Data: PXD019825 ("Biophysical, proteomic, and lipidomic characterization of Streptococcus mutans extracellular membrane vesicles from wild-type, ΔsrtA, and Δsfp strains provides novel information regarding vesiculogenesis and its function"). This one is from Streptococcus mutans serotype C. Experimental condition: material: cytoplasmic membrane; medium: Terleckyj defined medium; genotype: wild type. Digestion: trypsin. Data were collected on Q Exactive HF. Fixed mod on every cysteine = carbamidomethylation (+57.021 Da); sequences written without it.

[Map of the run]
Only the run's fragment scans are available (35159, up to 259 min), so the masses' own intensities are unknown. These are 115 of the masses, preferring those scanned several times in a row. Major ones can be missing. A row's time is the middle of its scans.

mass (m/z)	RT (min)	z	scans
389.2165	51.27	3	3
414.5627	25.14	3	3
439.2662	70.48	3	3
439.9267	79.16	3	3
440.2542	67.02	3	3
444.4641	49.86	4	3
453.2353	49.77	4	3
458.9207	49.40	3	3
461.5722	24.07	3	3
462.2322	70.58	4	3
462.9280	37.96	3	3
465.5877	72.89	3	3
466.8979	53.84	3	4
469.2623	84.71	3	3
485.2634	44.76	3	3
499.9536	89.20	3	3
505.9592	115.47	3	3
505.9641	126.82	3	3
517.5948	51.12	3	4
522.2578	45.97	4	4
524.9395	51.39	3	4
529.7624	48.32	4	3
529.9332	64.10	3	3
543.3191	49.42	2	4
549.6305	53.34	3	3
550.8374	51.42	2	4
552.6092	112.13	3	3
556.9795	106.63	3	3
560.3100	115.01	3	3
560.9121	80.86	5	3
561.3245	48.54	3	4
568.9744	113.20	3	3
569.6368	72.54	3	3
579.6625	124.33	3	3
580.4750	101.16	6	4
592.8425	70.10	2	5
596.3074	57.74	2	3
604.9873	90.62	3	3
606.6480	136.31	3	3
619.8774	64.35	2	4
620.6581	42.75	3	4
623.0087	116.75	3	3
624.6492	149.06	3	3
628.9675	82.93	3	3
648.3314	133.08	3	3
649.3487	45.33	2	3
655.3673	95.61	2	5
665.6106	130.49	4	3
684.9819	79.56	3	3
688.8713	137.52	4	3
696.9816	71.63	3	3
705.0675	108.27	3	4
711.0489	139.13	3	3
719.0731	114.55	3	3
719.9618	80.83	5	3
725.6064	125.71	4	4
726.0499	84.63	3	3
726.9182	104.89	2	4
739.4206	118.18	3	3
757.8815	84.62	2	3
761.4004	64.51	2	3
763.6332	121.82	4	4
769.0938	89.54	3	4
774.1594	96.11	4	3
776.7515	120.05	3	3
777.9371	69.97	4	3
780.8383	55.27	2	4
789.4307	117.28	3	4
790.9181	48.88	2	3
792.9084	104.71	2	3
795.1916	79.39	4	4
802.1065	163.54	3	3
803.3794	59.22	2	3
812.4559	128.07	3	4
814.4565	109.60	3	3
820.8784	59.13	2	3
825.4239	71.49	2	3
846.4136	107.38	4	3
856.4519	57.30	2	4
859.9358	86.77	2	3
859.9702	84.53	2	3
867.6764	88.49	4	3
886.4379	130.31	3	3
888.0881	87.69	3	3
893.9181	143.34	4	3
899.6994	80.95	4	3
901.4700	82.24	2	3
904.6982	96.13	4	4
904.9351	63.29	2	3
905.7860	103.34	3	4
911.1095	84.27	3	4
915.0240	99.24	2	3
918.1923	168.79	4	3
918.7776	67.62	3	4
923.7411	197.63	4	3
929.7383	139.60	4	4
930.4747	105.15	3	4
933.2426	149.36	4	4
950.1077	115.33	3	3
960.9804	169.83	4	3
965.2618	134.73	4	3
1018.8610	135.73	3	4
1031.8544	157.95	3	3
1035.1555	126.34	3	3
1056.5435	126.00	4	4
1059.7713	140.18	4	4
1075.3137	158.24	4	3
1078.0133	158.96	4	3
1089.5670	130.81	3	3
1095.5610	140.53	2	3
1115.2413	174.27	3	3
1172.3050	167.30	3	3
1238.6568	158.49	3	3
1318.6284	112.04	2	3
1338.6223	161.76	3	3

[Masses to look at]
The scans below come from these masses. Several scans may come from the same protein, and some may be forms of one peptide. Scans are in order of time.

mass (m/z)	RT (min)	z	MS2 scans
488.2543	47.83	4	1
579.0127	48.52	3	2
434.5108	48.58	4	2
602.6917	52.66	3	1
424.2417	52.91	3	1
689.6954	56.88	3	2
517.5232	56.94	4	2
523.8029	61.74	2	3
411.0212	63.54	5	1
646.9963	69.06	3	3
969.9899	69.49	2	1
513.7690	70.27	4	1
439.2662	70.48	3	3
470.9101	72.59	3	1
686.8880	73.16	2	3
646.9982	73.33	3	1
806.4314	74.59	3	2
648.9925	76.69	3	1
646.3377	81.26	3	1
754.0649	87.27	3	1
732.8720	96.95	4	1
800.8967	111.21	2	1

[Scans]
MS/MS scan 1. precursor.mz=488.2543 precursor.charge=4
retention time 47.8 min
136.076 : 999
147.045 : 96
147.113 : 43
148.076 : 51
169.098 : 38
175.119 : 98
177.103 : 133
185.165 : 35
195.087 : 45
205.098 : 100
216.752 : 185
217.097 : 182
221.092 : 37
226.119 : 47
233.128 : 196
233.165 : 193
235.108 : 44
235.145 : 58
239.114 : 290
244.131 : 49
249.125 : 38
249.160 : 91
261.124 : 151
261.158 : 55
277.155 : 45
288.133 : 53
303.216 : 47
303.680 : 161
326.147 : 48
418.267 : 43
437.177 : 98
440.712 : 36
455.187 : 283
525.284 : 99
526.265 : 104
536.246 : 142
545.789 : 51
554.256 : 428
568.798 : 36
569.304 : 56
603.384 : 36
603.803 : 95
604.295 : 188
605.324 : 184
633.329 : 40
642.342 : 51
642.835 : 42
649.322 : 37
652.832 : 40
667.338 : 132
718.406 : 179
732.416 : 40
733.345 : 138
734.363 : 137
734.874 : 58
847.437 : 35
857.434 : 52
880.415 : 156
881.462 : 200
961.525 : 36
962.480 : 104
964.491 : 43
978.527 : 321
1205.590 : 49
Proposed peptide: THSEVLFSAPYLKENSK, very strong, 99%
Source protein: Tellurite resistance protein (SMU_1645, Q8DSW3)
What each peak is:
136.076  Imm-Y
147.113  y1
169.098  internal AP
217.097  internal FS-H2O
233.128  internal PY-CO
233.165  internal LF-CO
235.108  internal FS
239.114  b2
249.160  internal YL-CO
261.124  internal PY
261.158  internal LF
277.155  internal YL
326.147  b3
437.177  b4-H2O
455.187  b4
525.284  y9(2+)
526.265  b10-H2O(2+)
536.246  b5-H2O
554.256  b5
568.798  y10(2+)
605.324  y5
633.329  y11-H2O(2+)
642.342  y11(2+)
649.322  b6-H2O
667.338  b6
718.406  y6
847.437  y15-H2O(2+)
881.462  y7
978.527  y8

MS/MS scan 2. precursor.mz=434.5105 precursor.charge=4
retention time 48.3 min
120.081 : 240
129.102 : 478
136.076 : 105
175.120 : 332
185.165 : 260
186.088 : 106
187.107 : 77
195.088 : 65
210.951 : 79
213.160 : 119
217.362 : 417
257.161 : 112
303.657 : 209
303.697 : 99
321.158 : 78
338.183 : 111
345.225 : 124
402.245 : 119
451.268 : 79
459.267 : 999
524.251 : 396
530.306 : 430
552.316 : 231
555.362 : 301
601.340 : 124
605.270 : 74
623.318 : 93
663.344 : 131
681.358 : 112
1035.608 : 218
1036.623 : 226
Proposed peptide: VLLKPAVEGAGVAAGGAVR, strong, 90%
Source protein: Small ribosomal subunit protein uS5 (rpsE, P59125)
What each peak is:
175.120  y1
185.165  a2
186.088  internal GAG
213.160  b2
257.161  y2-NH3
345.225  y3
402.245  y4
459.267  y5
530.306  y6
601.340  y7
1035.608  b11

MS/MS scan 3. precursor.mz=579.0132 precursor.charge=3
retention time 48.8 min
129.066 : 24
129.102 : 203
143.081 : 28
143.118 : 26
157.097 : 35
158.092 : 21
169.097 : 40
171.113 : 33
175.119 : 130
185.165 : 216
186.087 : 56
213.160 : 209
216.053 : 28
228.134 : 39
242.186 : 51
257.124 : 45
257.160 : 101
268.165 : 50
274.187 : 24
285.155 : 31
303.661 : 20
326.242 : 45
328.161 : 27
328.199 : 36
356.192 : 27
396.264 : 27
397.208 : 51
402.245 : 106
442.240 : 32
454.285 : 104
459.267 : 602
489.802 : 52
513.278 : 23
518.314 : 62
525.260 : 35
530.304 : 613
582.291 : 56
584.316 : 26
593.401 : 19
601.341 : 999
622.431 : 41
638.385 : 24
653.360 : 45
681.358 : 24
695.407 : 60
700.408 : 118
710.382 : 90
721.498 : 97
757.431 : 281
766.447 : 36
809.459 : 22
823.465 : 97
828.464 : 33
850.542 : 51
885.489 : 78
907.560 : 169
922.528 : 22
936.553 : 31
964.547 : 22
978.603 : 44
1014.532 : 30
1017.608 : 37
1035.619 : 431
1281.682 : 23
Same neutral mass as scan 2, at another charge and at about the same time. Shared peaks include scan 2's b2, b11, y1, y4, y5, y6 and y7.
Proposed peptide: VLLKPAVEGAGVAAGGAVR, very strong, 99%
Source protein: Small ribosomal subunit protein uS5 (rpsE, P59125)
What each peak is:
129.066  internal GA
129.102  internal GV-CO
143.081  internal AA
143.118  internal AV-CO
157.097  internal GV
158.092  y1-NH3
169.097  internal PA
171.113  internal AV
175.119  y1
185.165  a2
186.087  internal GAG
213.160  b2
228.134  internal AGV
242.186  internal LK
257.124  internal AAGG
257.160  y2-NH3
268.165  internal PAV
274.187  y2
285.155  internal GAGV
326.242  b3
328.199  y3-NH3
397.208  internal PAVE
402.245  y4
442.240  y5-NH3
454.285  b9(2+)
459.267  y5
489.802  b10(2+)
513.278  y6-NH3
518.314  b11(2+)
530.304  y6
584.316  y7-NH3
601.341  y7
622.431  b6
700.408  y8
721.498  b7
757.431  y9
828.464  y10
850.542  b8
885.489  y11
907.560  b9
978.603  b10
1014.532  y12
1017.608  b11-H2O
1035.619  b11
1281.682  y15

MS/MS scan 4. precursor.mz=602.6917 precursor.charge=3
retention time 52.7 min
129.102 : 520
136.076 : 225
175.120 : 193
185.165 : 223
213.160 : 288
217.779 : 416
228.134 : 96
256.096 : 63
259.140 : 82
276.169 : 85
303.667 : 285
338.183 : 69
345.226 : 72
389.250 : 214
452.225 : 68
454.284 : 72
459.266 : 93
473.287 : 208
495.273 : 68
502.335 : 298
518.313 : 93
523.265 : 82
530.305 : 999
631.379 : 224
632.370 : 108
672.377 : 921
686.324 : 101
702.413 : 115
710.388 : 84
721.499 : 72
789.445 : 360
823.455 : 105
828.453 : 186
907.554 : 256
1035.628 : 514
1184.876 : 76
Relative to scan 3, the neutral mass is about 71.04 Da heavier. The peaks in common include that scan's b2, b7, b9, b9(2+), b11 and b11(2+). Shifted by that mass: that scan's y2 to 345.226 (y3 here), y4 to 473.287 (y5 here), y5 to 530.305 (y6 here), y7 to 672.377 (y8 here).
Proposed peptide: VLLKPAVEGAGVAAGGAVRA, strong, 90%
Source protein: Small ribosomal subunit protein uS5 (rpsE, P59125)
What each peak is:
185.165  a2
213.160  b2
228.134  internal AGV
345.226  y3
454.284  b9(2+)
473.287  y5
518.313  b11(2+)
530.305  y6
672.377  y8
721.499  b7
907.554  b9
1035.628  b11

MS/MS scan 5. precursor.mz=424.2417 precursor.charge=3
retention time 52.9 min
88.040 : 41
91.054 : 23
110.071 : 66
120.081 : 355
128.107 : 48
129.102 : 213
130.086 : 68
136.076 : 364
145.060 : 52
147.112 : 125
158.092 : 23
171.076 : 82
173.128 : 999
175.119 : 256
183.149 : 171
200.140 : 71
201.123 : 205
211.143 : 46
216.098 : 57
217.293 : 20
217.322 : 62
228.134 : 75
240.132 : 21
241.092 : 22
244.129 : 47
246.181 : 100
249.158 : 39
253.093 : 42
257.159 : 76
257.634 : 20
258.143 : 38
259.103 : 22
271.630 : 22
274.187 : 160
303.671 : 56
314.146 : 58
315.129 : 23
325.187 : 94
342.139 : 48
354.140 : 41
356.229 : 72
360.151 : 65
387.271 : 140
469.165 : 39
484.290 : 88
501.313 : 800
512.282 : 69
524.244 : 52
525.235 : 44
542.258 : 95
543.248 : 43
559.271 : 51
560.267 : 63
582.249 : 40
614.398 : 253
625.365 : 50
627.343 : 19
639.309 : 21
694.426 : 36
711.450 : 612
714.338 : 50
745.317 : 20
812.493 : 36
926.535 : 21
Proposed peptide: SLGSNTPINIVR, very strong, 99%
Source protein: Small ribosomal subunit protein uS5 (rpsE, P59125)
What each peak is:
145.060  internal GS
158.092  y1-NH3
173.128  a2
175.119  y1
183.149  internal PI-CO
200.140  internal IN-CO
201.123  b2
211.143  internal PI
216.098  internal NT
228.134  internal IN
240.132  b3-H2O
241.092  internal GSN-H2O
257.159  y2-NH3
258.143  b3
259.103  internal GSN
274.187  y2
325.187  internal PIN
356.229  y6(2+)
360.151  internal GSNT
387.271  y3
484.290  y4-NH3
501.313  y4
542.258  b6-H2O
560.267  b6
614.398  y5
639.309  b7-H2O
694.426  y6-NH3
711.450  y6
812.493  y7
926.535  y8

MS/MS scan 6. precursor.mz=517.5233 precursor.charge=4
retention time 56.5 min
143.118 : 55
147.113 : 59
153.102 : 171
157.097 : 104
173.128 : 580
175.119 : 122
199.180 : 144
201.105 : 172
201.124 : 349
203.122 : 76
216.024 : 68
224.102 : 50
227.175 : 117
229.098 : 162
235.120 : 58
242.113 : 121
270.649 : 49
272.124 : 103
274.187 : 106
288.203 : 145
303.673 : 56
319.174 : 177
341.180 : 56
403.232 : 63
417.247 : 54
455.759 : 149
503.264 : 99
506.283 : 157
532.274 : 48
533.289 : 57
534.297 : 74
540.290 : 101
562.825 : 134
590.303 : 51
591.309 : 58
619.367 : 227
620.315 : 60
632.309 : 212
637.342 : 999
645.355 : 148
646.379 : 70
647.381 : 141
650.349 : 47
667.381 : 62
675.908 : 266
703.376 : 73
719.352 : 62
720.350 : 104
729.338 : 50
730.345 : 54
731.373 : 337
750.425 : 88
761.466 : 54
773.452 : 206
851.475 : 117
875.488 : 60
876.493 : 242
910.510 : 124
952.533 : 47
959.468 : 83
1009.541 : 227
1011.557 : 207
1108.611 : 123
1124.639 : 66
Proposed peptide: KNM[+15.9949]IEVPMVGTTIPHEVR, very strong, 99%
Source protein: Small ribosomal subunit protein uS5 (rpsE, P59125)
What each peak is:
175.119  y1
270.649  y4(2+)
274.187  y2
319.174  y5(2+)
403.232  y3
503.264  b4
540.290  y4
620.315  y5-NH3
632.309  b5
637.342  y5
667.381  b6-CH4SO
703.376  a6
731.373  b6
750.425  y6
851.475  y7
959.468  b8
1009.541  y9
1108.611  y10
Likely also present: SIILITHKLDEIR (3+, m/z 517.65): b2 201.124, y2 288.203, y3 417.247, y4 532.274, y5 645.355, y6 773.452, y7 910.510, y8 1011.557, y9 1124.639

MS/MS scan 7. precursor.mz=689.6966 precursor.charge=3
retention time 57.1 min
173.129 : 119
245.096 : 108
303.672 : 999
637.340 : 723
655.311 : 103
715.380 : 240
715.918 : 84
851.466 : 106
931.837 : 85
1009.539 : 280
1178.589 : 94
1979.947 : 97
Same neutral mass as scan 6, in a different charge state. A modification may sit on another residue here, which would move the fragments between the two sites. Shared peaks include scan 6's y5, y7 and y9.
Proposed peptide: KNMIEVPM[+15.9949]VGTTIPHEVR, weak, 60%
Source protein: Small ribosomal subunit protein uS5 (rpsE, P59125), if the peptide is right
What each peak is:
245.096  internal PM[+15.9949]
637.340  y5
715.380  b6
851.466  y7
1009.539  y9

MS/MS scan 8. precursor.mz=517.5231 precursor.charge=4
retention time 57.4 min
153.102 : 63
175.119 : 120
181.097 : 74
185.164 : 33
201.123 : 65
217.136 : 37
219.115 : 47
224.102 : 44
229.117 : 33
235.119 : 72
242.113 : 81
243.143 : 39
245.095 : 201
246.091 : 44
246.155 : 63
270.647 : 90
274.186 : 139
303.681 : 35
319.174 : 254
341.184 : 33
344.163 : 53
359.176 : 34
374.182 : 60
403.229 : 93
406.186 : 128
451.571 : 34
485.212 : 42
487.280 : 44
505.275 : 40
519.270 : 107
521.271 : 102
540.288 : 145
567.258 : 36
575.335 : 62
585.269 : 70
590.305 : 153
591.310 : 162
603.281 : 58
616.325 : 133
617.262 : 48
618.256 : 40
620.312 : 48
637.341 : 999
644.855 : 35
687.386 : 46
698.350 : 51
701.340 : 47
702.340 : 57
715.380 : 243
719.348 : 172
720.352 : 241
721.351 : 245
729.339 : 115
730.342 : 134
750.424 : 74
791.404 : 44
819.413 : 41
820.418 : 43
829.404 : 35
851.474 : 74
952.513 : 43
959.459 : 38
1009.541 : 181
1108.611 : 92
The same precursor as scan 6. A modification may sit on another residue here, which would move the fragments between the two sites. Recurring here: that scan's y4, y4(2+), y5, y5(2+), y6, y7, y9 and y10.
Proposed peptide: KNMIEVPM[+15.9949]VGTTIPHEVR, very strong, 99%
Source protein: Small ribosomal subunit protein uS5 (rpsE, P59125)
What each peak is:
175.119  y1
201.123  internal EV-CO
229.117  internal EV
235.119  internal PH
243.143  b2
245.095  internal PM[+15.9949]
246.091  internal NM
270.647  y4(2+)
274.186  y2
319.174  y5(2+)
344.163  internal VPM[+15.9949]
359.176  internal NMI
374.182  b3
403.229  y3
451.571  y12(3+)
505.275  y9(2+)
540.288  y4
603.281  internal PM[+15.9949]VGTT
620.312  y5-NH3
637.341  y5
687.386  a6
698.350  b6-NH3
715.380  b6
750.424  y6
851.474  y7
952.513  y8
959.459  b8
1009.541  y9
1108.611  y10
Likely also present: GKDDAELVEALCAR (3+, m/z 516.26): y2 246.155, y3 406.186, y4 519.270, y5 590.305, y6 719.348, b7 729.339

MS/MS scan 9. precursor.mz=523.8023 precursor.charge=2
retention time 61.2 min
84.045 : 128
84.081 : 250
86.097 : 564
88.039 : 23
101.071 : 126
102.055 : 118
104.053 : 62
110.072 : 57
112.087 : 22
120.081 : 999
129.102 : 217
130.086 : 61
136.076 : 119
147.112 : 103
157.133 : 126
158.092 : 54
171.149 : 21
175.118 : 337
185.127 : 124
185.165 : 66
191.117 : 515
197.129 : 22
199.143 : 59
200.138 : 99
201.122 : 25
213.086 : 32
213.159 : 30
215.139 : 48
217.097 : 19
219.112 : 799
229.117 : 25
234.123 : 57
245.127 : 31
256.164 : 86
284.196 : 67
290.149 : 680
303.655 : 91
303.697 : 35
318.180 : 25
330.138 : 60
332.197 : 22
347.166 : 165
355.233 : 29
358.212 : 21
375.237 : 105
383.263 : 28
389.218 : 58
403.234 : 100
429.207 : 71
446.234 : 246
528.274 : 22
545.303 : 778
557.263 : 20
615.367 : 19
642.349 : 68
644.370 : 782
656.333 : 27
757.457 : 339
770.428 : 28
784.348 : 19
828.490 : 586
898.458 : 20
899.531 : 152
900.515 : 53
Proposed peptide: FAALVVVGDR, very strong, 99%
Source protein: Small ribosomal subunit protein uS5 (rpsE, P59125)
What each peak is:
86.097  Imm-L/I
88.039  Imm-D
112.087  Imm-R-NH3
120.081  Imm-F
157.133  internal AL-CO
158.092  y1-NH3
171.149  internal VV-CO
175.118  y1
185.127  internal AL
185.165  internal LV-CO
191.117  a2
199.143  internal VV
213.159  internal LV
219.112  b2
256.164  internal AAL
284.196  internal ALV
290.149  b3
330.138  y3-NH3
347.166  y3
355.233  internal AALV
375.237  a4
383.263  internal ALVV
403.234  b4
429.207  y4-NH3
446.234  y4
528.274  y5-NH3
545.303  y5
644.370  y6
757.457  b8
828.490  y8
899.531  y9

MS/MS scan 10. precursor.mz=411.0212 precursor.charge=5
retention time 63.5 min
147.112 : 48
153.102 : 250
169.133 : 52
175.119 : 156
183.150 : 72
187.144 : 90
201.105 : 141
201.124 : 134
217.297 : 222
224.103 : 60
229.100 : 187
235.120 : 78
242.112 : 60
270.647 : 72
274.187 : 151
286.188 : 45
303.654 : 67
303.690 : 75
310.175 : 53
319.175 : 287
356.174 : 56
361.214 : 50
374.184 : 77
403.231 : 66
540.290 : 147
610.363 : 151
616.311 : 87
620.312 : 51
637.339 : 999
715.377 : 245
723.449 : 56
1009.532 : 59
Relative to scan 8, this peptide measures about 15.99 Da lighter. Recurring here: that scan's y1, y2, y3, y4, y4(2+), y5, y5(2+) and y9.
Proposed peptide: KNMIEVPMVGTTIPHEVR, very strong, 99%
Source protein: Small ribosomal subunit protein uS5 (rpsE, P59125)
What each peak is:
175.119  y1
201.105  internal PM-CO
229.100  internal PM
235.120  internal PH
270.647  y4(2+)
274.187  y2
319.175  y5(2+)
356.174  b3-H2O
374.184  b3
403.231  y3
540.290  y4
616.311  b5
620.312  y5-NH3
637.339  y5
715.377  b6
1009.532  y9

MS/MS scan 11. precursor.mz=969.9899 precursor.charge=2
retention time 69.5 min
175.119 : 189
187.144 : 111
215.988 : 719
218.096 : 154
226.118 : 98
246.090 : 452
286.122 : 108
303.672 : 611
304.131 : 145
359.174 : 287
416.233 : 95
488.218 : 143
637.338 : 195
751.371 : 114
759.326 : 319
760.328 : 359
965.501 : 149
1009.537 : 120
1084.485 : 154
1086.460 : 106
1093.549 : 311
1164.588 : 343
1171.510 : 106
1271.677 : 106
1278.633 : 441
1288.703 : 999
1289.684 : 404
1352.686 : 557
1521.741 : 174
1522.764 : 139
Against scan 8, the neutral mass is about 128.10 Da lighter. Shared peaks include scan 8's y1, y5 and y9. Moved by the same mass: that scan's b3 to 246.090 (b2 here).
Proposed peptide: NMIEVPM[+15.9949]VGTTIPHEVR, strong, 90%
Source protein: Small ribosomal subunit protein uS5 (rpsE, P59125)
What each peak is:
175.119  y1
218.096  a2
246.090  b2
304.131  internal M[+15.9949]VG
359.174  b3
488.218  b4
637.338  y5
1009.537  y9
1288.703  y12-CH4SO
1352.686  y12

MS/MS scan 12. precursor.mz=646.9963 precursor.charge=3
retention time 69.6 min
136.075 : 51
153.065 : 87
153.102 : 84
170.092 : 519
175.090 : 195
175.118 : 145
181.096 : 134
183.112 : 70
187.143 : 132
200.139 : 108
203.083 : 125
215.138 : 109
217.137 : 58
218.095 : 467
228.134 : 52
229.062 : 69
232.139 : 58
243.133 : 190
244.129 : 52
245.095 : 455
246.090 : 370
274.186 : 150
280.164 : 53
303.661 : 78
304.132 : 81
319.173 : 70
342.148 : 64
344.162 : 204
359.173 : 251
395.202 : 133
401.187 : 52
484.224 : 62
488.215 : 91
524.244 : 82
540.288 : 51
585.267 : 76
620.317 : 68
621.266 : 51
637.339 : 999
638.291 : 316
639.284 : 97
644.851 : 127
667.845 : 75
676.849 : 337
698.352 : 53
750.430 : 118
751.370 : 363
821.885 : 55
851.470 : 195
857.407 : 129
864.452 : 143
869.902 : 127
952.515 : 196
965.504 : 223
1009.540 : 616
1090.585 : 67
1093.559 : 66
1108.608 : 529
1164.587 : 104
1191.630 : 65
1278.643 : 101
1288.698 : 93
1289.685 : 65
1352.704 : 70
Same neutral mass as scan 11, at another charge and at about the same time. The peaks in common include that scan's b2, b3, b4, y1, y5, y9 and y12.
Proposed peptide: NMIEVPM[+15.9949]VGTTIPHEVR, very strong, 99%
Source protein: Small ribosomal subunit protein uS5 (rpsE, P59125)
What each peak is:
175.118  y1
187.143  internal TI-CO
215.138  internal TI
218.095  a2
229.062  b2-NH3
243.133  internal IE
245.095  internal PM[+15.9949]
246.090  b2
274.186  y2
304.132  internal M[+15.9949]VG
319.173  y5(2+)
342.148  b3-NH3
344.162  internal VPM[+15.9949]
359.173  b3
401.187  internal PM[+15.9949]VG
488.215  b4
540.288  y4
620.317  y5-NH3
637.339  y5
644.851  y12-CH4SO(2+)
667.845  y12-H2O(2+)
676.849  y12(2+)
750.430  y6
851.470  y7
952.515  y8
1009.540  y9
1090.585  y10-H2O
1108.608  y10
1288.698  y12-CH4SO
1352.704  y12

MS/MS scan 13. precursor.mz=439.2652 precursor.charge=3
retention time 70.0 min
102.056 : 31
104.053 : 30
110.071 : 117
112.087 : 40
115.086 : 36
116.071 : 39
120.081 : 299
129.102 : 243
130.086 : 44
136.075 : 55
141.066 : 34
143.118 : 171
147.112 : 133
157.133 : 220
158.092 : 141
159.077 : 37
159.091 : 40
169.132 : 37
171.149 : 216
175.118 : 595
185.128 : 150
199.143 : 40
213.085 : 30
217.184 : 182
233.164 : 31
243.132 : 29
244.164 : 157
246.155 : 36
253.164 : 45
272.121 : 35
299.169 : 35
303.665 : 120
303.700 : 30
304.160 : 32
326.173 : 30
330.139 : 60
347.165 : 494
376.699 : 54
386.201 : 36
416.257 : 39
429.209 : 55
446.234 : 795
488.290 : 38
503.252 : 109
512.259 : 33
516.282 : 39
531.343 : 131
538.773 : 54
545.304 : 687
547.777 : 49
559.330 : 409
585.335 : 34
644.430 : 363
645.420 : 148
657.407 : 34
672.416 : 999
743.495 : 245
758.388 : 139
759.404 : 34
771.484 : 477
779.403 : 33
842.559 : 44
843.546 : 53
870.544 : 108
Compared with scan 9, the neutral mass is about 269.18 Da heavier. The peaks in common include that scan's y1, y3, y4 and y5. Shifted by that mass: that scan's b2 to 488.290 (b4 here), b3 to 559.330 (b5 here), b4 to 672.416 (b6 here).
Proposed peptide: LRFAALVVVGDR, very strong, 99%
Source protein: Small ribosomal subunit protein uS5 (rpsE, P59125)
What each peak is:
112.087  Imm-R-NH3
120.081  Imm-F
157.133  internal AL-CO
158.092  y1-NH3
171.149  internal VV-CO
175.118  y1
185.128  internal AL
199.143  internal VV
253.164  b2-NH3
272.121  internal VGD
330.139  y3-NH3
347.165  y3
429.209  y4-NH3
446.234  y4
488.290  b4
545.304  y5
559.330  b5
672.416  b6
771.484  b7
842.559  a8
870.544  b8

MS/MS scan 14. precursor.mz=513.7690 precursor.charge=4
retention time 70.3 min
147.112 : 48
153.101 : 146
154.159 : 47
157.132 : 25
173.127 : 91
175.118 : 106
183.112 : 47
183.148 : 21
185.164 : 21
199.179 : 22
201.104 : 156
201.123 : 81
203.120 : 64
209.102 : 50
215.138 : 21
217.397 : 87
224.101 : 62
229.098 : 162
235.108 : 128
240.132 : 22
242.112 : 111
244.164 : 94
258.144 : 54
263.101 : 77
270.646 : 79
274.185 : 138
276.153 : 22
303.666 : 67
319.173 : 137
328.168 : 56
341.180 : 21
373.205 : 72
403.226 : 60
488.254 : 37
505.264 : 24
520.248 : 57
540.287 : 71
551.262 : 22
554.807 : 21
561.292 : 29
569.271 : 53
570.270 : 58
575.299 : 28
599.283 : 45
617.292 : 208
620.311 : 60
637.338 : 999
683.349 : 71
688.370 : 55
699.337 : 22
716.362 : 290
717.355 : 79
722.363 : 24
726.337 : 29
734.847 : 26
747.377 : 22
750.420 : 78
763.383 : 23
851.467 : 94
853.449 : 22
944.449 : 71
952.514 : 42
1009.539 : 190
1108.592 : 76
Relative to scan 10, the neutral mass is about 0.98 Da heavier. Shared peaks include scan 10's y1, y2, y3, y4, y4(2+), y5, y5(2+) and y9. Moved by the same mass: scan 10's b5 to 617.292, b6 to 716.362.
Proposed peptide: KN[+0.9840]MIEVPMVGTTIPHEVR, strong, 95%
Source protein: Small ribosomal subunit protein uS5 (rpsE, P59125)
What each peak is:
175.118  y1
201.104  internal PM-CO
215.138  internal TI
229.098  internal PM
240.132  internal VGT-H2O
258.144  internal VGT
270.646  y4(2+)
274.185  y2
319.173  y5(2+)
328.168  internal VPM
373.205  internal GTTI
403.226  y3
488.254  b4
505.264  y9(2+)
540.287  y4
554.807  y10(2+)
599.283  b5-H2O
617.292  b5
620.311  y5-NH3
637.338  y5
688.370  a6
699.337  b6-NH3
716.362  b6
750.420  y6
851.467  y7
944.449  b8
952.514  y8
1009.539  y9
1108.592  y10

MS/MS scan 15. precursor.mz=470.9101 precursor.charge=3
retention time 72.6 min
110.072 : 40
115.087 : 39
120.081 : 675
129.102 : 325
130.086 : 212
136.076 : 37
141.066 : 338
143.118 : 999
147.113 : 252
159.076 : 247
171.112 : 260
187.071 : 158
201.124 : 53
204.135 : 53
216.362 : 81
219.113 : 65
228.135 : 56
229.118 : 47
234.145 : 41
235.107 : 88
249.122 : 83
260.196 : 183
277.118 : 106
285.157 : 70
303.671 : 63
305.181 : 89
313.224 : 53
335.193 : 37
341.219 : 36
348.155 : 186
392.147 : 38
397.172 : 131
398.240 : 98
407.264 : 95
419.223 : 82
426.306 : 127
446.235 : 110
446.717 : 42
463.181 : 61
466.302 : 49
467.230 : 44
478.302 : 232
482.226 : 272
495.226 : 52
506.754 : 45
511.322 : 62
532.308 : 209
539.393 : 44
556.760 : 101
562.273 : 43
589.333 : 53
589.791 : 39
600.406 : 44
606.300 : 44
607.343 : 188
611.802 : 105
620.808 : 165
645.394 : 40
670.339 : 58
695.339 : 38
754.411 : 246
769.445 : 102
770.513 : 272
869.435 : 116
Proposed peptide: AVVELAGVADITSK + a calcium ion in place of two protons (+37.947 Da) (site open), weak, 40%
Source protein: Small ribosomal subunit protein uS5 (rpsE, P59125), if the peptide is right
What each peak is:
129.102  y1-H2O
130.086  y1-NH3
143.118  a2
147.113  y1
171.112  b2
228.135  internal AGV
234.145  y2
335.193  y3
341.219  internal LAGV
506.754  y10(2+)
562.273  y11-H2O(2+)
611.802  y12-H2O(2+)
620.808  y12(2+)
670.339  y13(2+)

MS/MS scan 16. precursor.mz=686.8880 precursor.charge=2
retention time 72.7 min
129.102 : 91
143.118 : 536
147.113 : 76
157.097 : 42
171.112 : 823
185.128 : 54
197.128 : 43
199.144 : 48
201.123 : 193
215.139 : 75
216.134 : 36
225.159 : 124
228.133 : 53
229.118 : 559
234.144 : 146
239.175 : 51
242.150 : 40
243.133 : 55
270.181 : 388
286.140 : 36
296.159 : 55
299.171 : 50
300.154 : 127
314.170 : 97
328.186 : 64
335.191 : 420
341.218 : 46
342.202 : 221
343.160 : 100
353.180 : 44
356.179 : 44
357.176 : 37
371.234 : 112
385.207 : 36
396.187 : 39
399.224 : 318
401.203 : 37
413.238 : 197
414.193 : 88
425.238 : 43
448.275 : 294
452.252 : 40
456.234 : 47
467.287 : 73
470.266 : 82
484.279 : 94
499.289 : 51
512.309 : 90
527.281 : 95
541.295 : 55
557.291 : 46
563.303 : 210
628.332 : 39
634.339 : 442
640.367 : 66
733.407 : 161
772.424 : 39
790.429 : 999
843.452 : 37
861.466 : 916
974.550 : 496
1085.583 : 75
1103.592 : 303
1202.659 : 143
Proposed peptide: AVVELAGVADITSK, very strong, 99%
Source protein: Small ribosomal subunit protein uS5 (rpsE, P59125)
What each peak is:
129.102  y1-H2O
143.118  a2
147.113  y1
157.097  internal GV
171.112  b2
185.128  internal LA
197.128  internal IT-H2O
199.144  internal VV
201.123  internal VE-CO
215.139  internal IT
216.134  y2-H2O
228.133  internal AGV
229.118  internal VE
234.144  y2
242.150  internal LAG
243.133  internal EL
270.181  b3
286.140  internal VAD
296.159  internal ELA-H2O
299.171  internal AGVA
300.154  internal ADI
314.170  internal ELA
328.186  internal VVE
335.191  y3
341.218  internal LAGV
342.202  internal VEL
343.160  internal GVAD
399.224  b4
401.203  internal ADIT
413.238  internal VELA
448.275  y4
512.309  b5
563.303  y5
634.339  y6
640.367  b7
733.407  y7
772.424  y8-H2O
790.429  y8
843.452  y9-H2O
861.466  y9
974.550  y10
1085.583  y11-H2O
1103.592  y11
1202.659  y12

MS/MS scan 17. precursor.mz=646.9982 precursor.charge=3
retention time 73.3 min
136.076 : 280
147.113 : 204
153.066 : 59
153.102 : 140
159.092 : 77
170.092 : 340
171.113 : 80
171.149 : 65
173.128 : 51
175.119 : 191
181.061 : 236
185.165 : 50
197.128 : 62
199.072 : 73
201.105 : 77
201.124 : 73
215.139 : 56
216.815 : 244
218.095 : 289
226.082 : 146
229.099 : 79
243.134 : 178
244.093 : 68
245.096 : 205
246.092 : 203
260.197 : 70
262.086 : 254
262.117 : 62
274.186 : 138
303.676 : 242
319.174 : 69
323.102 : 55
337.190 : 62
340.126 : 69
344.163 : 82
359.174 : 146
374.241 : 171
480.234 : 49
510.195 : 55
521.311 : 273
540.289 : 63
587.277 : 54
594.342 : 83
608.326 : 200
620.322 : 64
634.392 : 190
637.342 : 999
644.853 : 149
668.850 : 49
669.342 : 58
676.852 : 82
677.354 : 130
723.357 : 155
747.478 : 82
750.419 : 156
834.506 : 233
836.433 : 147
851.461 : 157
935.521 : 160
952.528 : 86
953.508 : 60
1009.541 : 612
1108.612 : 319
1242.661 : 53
The same precursor as scan 12, but 4 min later. The peaks in common include scan 12's y5, y5(2+), y6, y7, y8, y9, y10 and y12(2+).
Proposed peptide: NMIEVPM[+15.9949]VGTTIPHEVR, very strong, 98%
Source protein: Small ribosomal subunit protein uS5 (rpsE, P59125)
What each peak is:
175.119  y1
218.095  a2
246.092  b2
274.186  y2
319.174  y5(2+)
344.163  internal VPM[+15.9949]
359.174  b3
540.289  y4
587.277  b5
620.322  y5-NH3
637.342  y5
644.853  y12-CH4SO(2+)
676.852  y12(2+)
677.354  y12(2+)+i
750.419  y6
851.461  y7
952.528  y8
1009.541  y9
1108.612  y10

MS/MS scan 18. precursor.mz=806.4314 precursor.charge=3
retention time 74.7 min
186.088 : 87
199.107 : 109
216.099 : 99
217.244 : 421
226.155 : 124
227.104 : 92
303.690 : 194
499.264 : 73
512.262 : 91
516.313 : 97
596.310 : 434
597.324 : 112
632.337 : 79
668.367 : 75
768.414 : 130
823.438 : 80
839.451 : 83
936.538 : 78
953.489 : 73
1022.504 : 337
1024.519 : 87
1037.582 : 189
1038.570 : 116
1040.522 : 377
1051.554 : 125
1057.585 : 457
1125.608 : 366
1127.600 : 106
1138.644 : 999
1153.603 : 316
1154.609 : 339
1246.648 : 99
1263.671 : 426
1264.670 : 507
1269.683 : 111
Proposed peptide: RLPNWTANSIPETLLNPHNTK with an M+1 precursor, very strong, 99%
Source protein: Tellurite resistance protein (SMU_1645, Q8DSW3)
What each peak is:
499.264  y4
512.262  b9-NH3(2+)
596.310  y5
632.337  y11(2+)
768.414  b6
823.438  y7
839.451  b7
936.538  y8
953.489  b8
1022.504  b9-H2O
1037.582  y9
1040.522  b9
1125.608  a10
1153.603  b10
1154.609  b10+i
1246.648  y11-NH3
1263.671  y11
1264.670  y11+i

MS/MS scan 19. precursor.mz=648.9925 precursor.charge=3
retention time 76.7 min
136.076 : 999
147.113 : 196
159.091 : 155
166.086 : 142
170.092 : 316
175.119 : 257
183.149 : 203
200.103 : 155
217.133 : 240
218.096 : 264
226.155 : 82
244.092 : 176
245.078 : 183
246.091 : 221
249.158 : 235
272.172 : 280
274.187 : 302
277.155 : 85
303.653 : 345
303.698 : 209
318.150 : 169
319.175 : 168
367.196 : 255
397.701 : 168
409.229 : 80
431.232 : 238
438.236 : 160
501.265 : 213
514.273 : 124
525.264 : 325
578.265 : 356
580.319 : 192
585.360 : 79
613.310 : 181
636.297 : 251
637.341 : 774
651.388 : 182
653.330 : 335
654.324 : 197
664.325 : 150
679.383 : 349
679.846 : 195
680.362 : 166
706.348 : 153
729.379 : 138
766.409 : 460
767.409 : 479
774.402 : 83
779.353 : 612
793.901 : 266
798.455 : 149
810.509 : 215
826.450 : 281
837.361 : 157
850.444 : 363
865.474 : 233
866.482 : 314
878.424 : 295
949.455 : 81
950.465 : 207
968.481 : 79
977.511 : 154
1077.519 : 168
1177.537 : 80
Proposed peptide: none found

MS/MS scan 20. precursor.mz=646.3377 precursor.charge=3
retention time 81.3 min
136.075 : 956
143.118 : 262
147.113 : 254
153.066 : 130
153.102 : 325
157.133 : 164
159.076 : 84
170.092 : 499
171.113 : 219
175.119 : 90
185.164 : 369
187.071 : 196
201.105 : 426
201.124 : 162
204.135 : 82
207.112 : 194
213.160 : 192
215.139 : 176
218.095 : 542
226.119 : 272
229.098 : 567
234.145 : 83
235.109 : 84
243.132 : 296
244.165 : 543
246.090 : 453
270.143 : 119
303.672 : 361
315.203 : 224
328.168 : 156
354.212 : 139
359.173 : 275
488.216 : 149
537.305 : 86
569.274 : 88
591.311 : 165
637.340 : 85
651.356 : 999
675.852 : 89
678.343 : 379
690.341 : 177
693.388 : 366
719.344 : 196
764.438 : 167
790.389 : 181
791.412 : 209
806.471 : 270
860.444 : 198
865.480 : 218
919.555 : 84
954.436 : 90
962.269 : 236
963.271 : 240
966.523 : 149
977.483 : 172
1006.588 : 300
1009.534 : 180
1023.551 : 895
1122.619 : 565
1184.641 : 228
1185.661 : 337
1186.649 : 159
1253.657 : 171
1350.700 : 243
Compared with scan 11, this peptide measures about 1.97 Da lighter. The peaks in common include scan 11's b2, b3, b4 and y1. Shifted by that mass: scan 11's y12 to 1350.700.
Proposed peptide: NMIEVPMVGTTIPHE[+14.0157]VR, strong, 85%
Source protein: Small ribosomal subunit protein uS5 (rpsE, P59125)
What each peak is:
175.119  y1
218.095  a2
246.090  b2
328.168  internal VPM
359.173  b3
488.216  b4
569.274  b5-H2O
651.356  y5
675.852  y12(2+)
764.438  y6
865.480  y7
954.436  b9-NH3
966.523  y8
1023.551  y9
1122.619  y10
1253.657  y11
1350.700  y12

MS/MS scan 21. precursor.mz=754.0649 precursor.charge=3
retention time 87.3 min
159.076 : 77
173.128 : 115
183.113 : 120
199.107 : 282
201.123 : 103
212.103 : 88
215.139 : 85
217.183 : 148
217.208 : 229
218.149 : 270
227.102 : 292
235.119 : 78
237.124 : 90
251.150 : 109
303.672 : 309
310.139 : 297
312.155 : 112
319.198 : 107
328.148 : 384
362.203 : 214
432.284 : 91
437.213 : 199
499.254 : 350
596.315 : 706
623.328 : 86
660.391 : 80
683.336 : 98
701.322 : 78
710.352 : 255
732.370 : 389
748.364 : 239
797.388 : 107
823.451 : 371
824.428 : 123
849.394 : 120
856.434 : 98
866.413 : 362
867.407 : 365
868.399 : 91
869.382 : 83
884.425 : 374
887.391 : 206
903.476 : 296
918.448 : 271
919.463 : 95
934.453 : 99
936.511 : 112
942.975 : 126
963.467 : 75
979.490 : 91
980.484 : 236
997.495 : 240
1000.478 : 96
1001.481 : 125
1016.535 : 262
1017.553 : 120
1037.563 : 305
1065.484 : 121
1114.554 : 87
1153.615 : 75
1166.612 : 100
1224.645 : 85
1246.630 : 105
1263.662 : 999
Proposed peptide: LPNWTANSIPETLLNPHNTK, very strong, 99%
Source protein: Tellurite resistance protein (SMU_1645, Q8DSW3)
What each peak is:
173.128  internal SI-CO
183.113  internal SI-H2O
199.107  internal PE-CO
201.123  internal SI
212.103  internal PN
215.139  internal TL
227.102  internal PE
235.119  internal PH
310.139  internal PET-H2O
328.148  internal PET
362.203  y3
499.254  y4
596.315  y5
623.328  y11-H2O(2+)
683.336  b6
710.352  y6
797.388  b7
823.451  y7
866.413  b8-H2O
867.407  b8-NH3
884.425  b8
936.511  y8
979.490  b9-H2O
980.484  b9-NH3
997.495  b9
1016.535  y18-H2O(2+)
1037.563  y9
1166.612  y10
1246.630  y11-NH3
1263.662  y11

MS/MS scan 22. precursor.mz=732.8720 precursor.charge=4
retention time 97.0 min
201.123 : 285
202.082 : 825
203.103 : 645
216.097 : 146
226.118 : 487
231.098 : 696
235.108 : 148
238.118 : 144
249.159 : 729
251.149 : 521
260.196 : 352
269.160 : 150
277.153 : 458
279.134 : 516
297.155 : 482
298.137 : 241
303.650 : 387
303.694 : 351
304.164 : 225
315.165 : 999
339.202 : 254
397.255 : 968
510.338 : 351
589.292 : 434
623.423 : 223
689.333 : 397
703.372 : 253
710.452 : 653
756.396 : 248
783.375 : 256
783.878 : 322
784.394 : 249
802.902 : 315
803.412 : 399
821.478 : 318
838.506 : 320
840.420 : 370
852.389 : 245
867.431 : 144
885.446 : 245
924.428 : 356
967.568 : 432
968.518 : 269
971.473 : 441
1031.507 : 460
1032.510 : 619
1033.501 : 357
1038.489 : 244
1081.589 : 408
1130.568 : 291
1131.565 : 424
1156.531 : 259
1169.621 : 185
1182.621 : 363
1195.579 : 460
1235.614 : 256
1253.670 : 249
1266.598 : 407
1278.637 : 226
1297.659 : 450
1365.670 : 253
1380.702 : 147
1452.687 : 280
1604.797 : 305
Proposed peptide: NSLYLTMLGHDVTSVDTNEQSLIHLK, strong, 90%
Source protein: Tellurite resistance protein (SMU_1645, Q8DSW3)
What each peak is:
202.082  b2
260.196  y2
297.155  b3-H2O
298.137  b3-NH3
315.165  b3
397.255  y3
510.338  y4
623.423  y5
710.452  y6
784.394  y14-NH3(2+)
821.478  y7-NH3
838.506  y7
924.428  b17(2+)
967.568  y8
1081.589  y9
1130.568  b10
1266.598  b23(2+)
1297.659  y11

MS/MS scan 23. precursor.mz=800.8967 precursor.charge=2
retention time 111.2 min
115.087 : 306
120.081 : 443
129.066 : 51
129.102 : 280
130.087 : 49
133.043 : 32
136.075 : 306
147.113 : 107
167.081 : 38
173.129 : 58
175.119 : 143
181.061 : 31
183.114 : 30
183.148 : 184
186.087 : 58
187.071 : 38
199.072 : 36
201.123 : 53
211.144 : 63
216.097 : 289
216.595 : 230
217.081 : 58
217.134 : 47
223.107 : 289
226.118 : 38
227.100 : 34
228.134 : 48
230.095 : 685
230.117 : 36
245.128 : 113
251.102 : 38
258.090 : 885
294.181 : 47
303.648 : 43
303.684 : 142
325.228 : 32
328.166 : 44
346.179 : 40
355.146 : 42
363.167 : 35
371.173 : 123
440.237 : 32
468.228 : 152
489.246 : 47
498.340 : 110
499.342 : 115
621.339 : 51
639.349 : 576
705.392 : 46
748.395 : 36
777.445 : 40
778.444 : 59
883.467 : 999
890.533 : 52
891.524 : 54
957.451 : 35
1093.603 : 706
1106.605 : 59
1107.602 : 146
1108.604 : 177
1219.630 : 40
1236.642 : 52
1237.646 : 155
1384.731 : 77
Proposed peptide: SYPCPIPFPFTFK, very strong, 99%
Source protein: Tellurite resistance protein (SMU_1645, Q8DSW3)
What each peak is:
120.081  Imm-F
129.102  y1-H2O
130.087  y1-NH3
133.043  Imm-C(cam)
136.075  Imm-Y
147.113  y1
223.107  a2
251.102  b2
294.181  y2
371.173  internal CPI
468.228  internal PCPI
489.246  internal PFPF
621.339  y5-H2O
639.349  y5
883.467  y7
1093.603  y9

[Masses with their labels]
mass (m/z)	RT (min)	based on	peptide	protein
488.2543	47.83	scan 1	THSEVLFSAPYLKENSK	Tellurite resistance protein (Q8DSW3)
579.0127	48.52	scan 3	VLLKPAVEGAGVAAGGAVR	rpsE
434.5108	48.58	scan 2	VLLKPAVEGAGVAAGGAVR	rpsE
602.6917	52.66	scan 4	VLLKPAVEGAGVAAGGAVRA	rpsE
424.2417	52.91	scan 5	SLGSNTPINIVR	rpsE
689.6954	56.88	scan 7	KNMIEVPM[+15.9949]VGTTIPHEVR (uncertain)	rpsE, if the peptide is right
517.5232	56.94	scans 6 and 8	KNM[+15.9949]IEVPMVGTTIPHEVR	rpsE
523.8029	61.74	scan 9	FAALVVVGDR	rpsE
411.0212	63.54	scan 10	KNMIEVPMVGTTIPHEVR	rpsE
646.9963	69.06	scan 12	NMIEVPM[+15.9949]VGTTIPHEVR	rpsE
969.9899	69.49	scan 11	NMIEVPM[+15.9949]VGTTIPHEVR	rpsE
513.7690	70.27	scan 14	KN[+0.9840]MIEVPMVGTTIPHEVR	rpsE
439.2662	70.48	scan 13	LRFAALVVVGDR	rpsE
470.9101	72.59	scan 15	AVVELAGVADITSK, carrying a calcium ion in place of two protons (+37.947 Da) at an undetermined site (only a guess)	rpsE, if the peptide is right
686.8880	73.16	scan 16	AVVELAGVADITSK	rpsE
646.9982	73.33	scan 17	NMIEVPM[+15.9949]VGTTIPHEVR	rpsE
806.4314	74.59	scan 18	RLPNWTANSIPETLLNPHNTK with an M+1 precursor	Tellurite resistance protein (Q8DSW3)
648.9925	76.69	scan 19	unassigned	-
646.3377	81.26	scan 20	NMIEVPMVGTTIPHE[+14.0157]VR	rpsE
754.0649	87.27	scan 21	LPNWTANSIPETLLNPHNTK	Tellurite resistance protein (Q8DSW3)
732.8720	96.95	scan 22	NSLYLTMLGHDVTSVDTNEQSLIHLK	Tellurite resistance protein (Q8DSW3)
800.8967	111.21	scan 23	SYPCPIPFPFTFK	Tellurite resistance protein (Q8DSW3)

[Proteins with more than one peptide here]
- Scans 1, 18, 21, 22 and 23: 5 peptides of Tellurite resistance protein (SMU_1645, Q8DSW3). These scans cover residues 15-35, 113-129, 140-165 and 235-247 of its 293 residues.
- Scans 2, 3, 4, 5, 6, 8, 9, 10, 11, 12, 13, 14, 16, 17 and 20: 8 peptides of Small ribosomal subunit protein uS5 (rpsE, P59125). These scans cover residues 30-41, 68-85 and 93-137 of its 164 residues. Scans 7 and 15 may belong here too.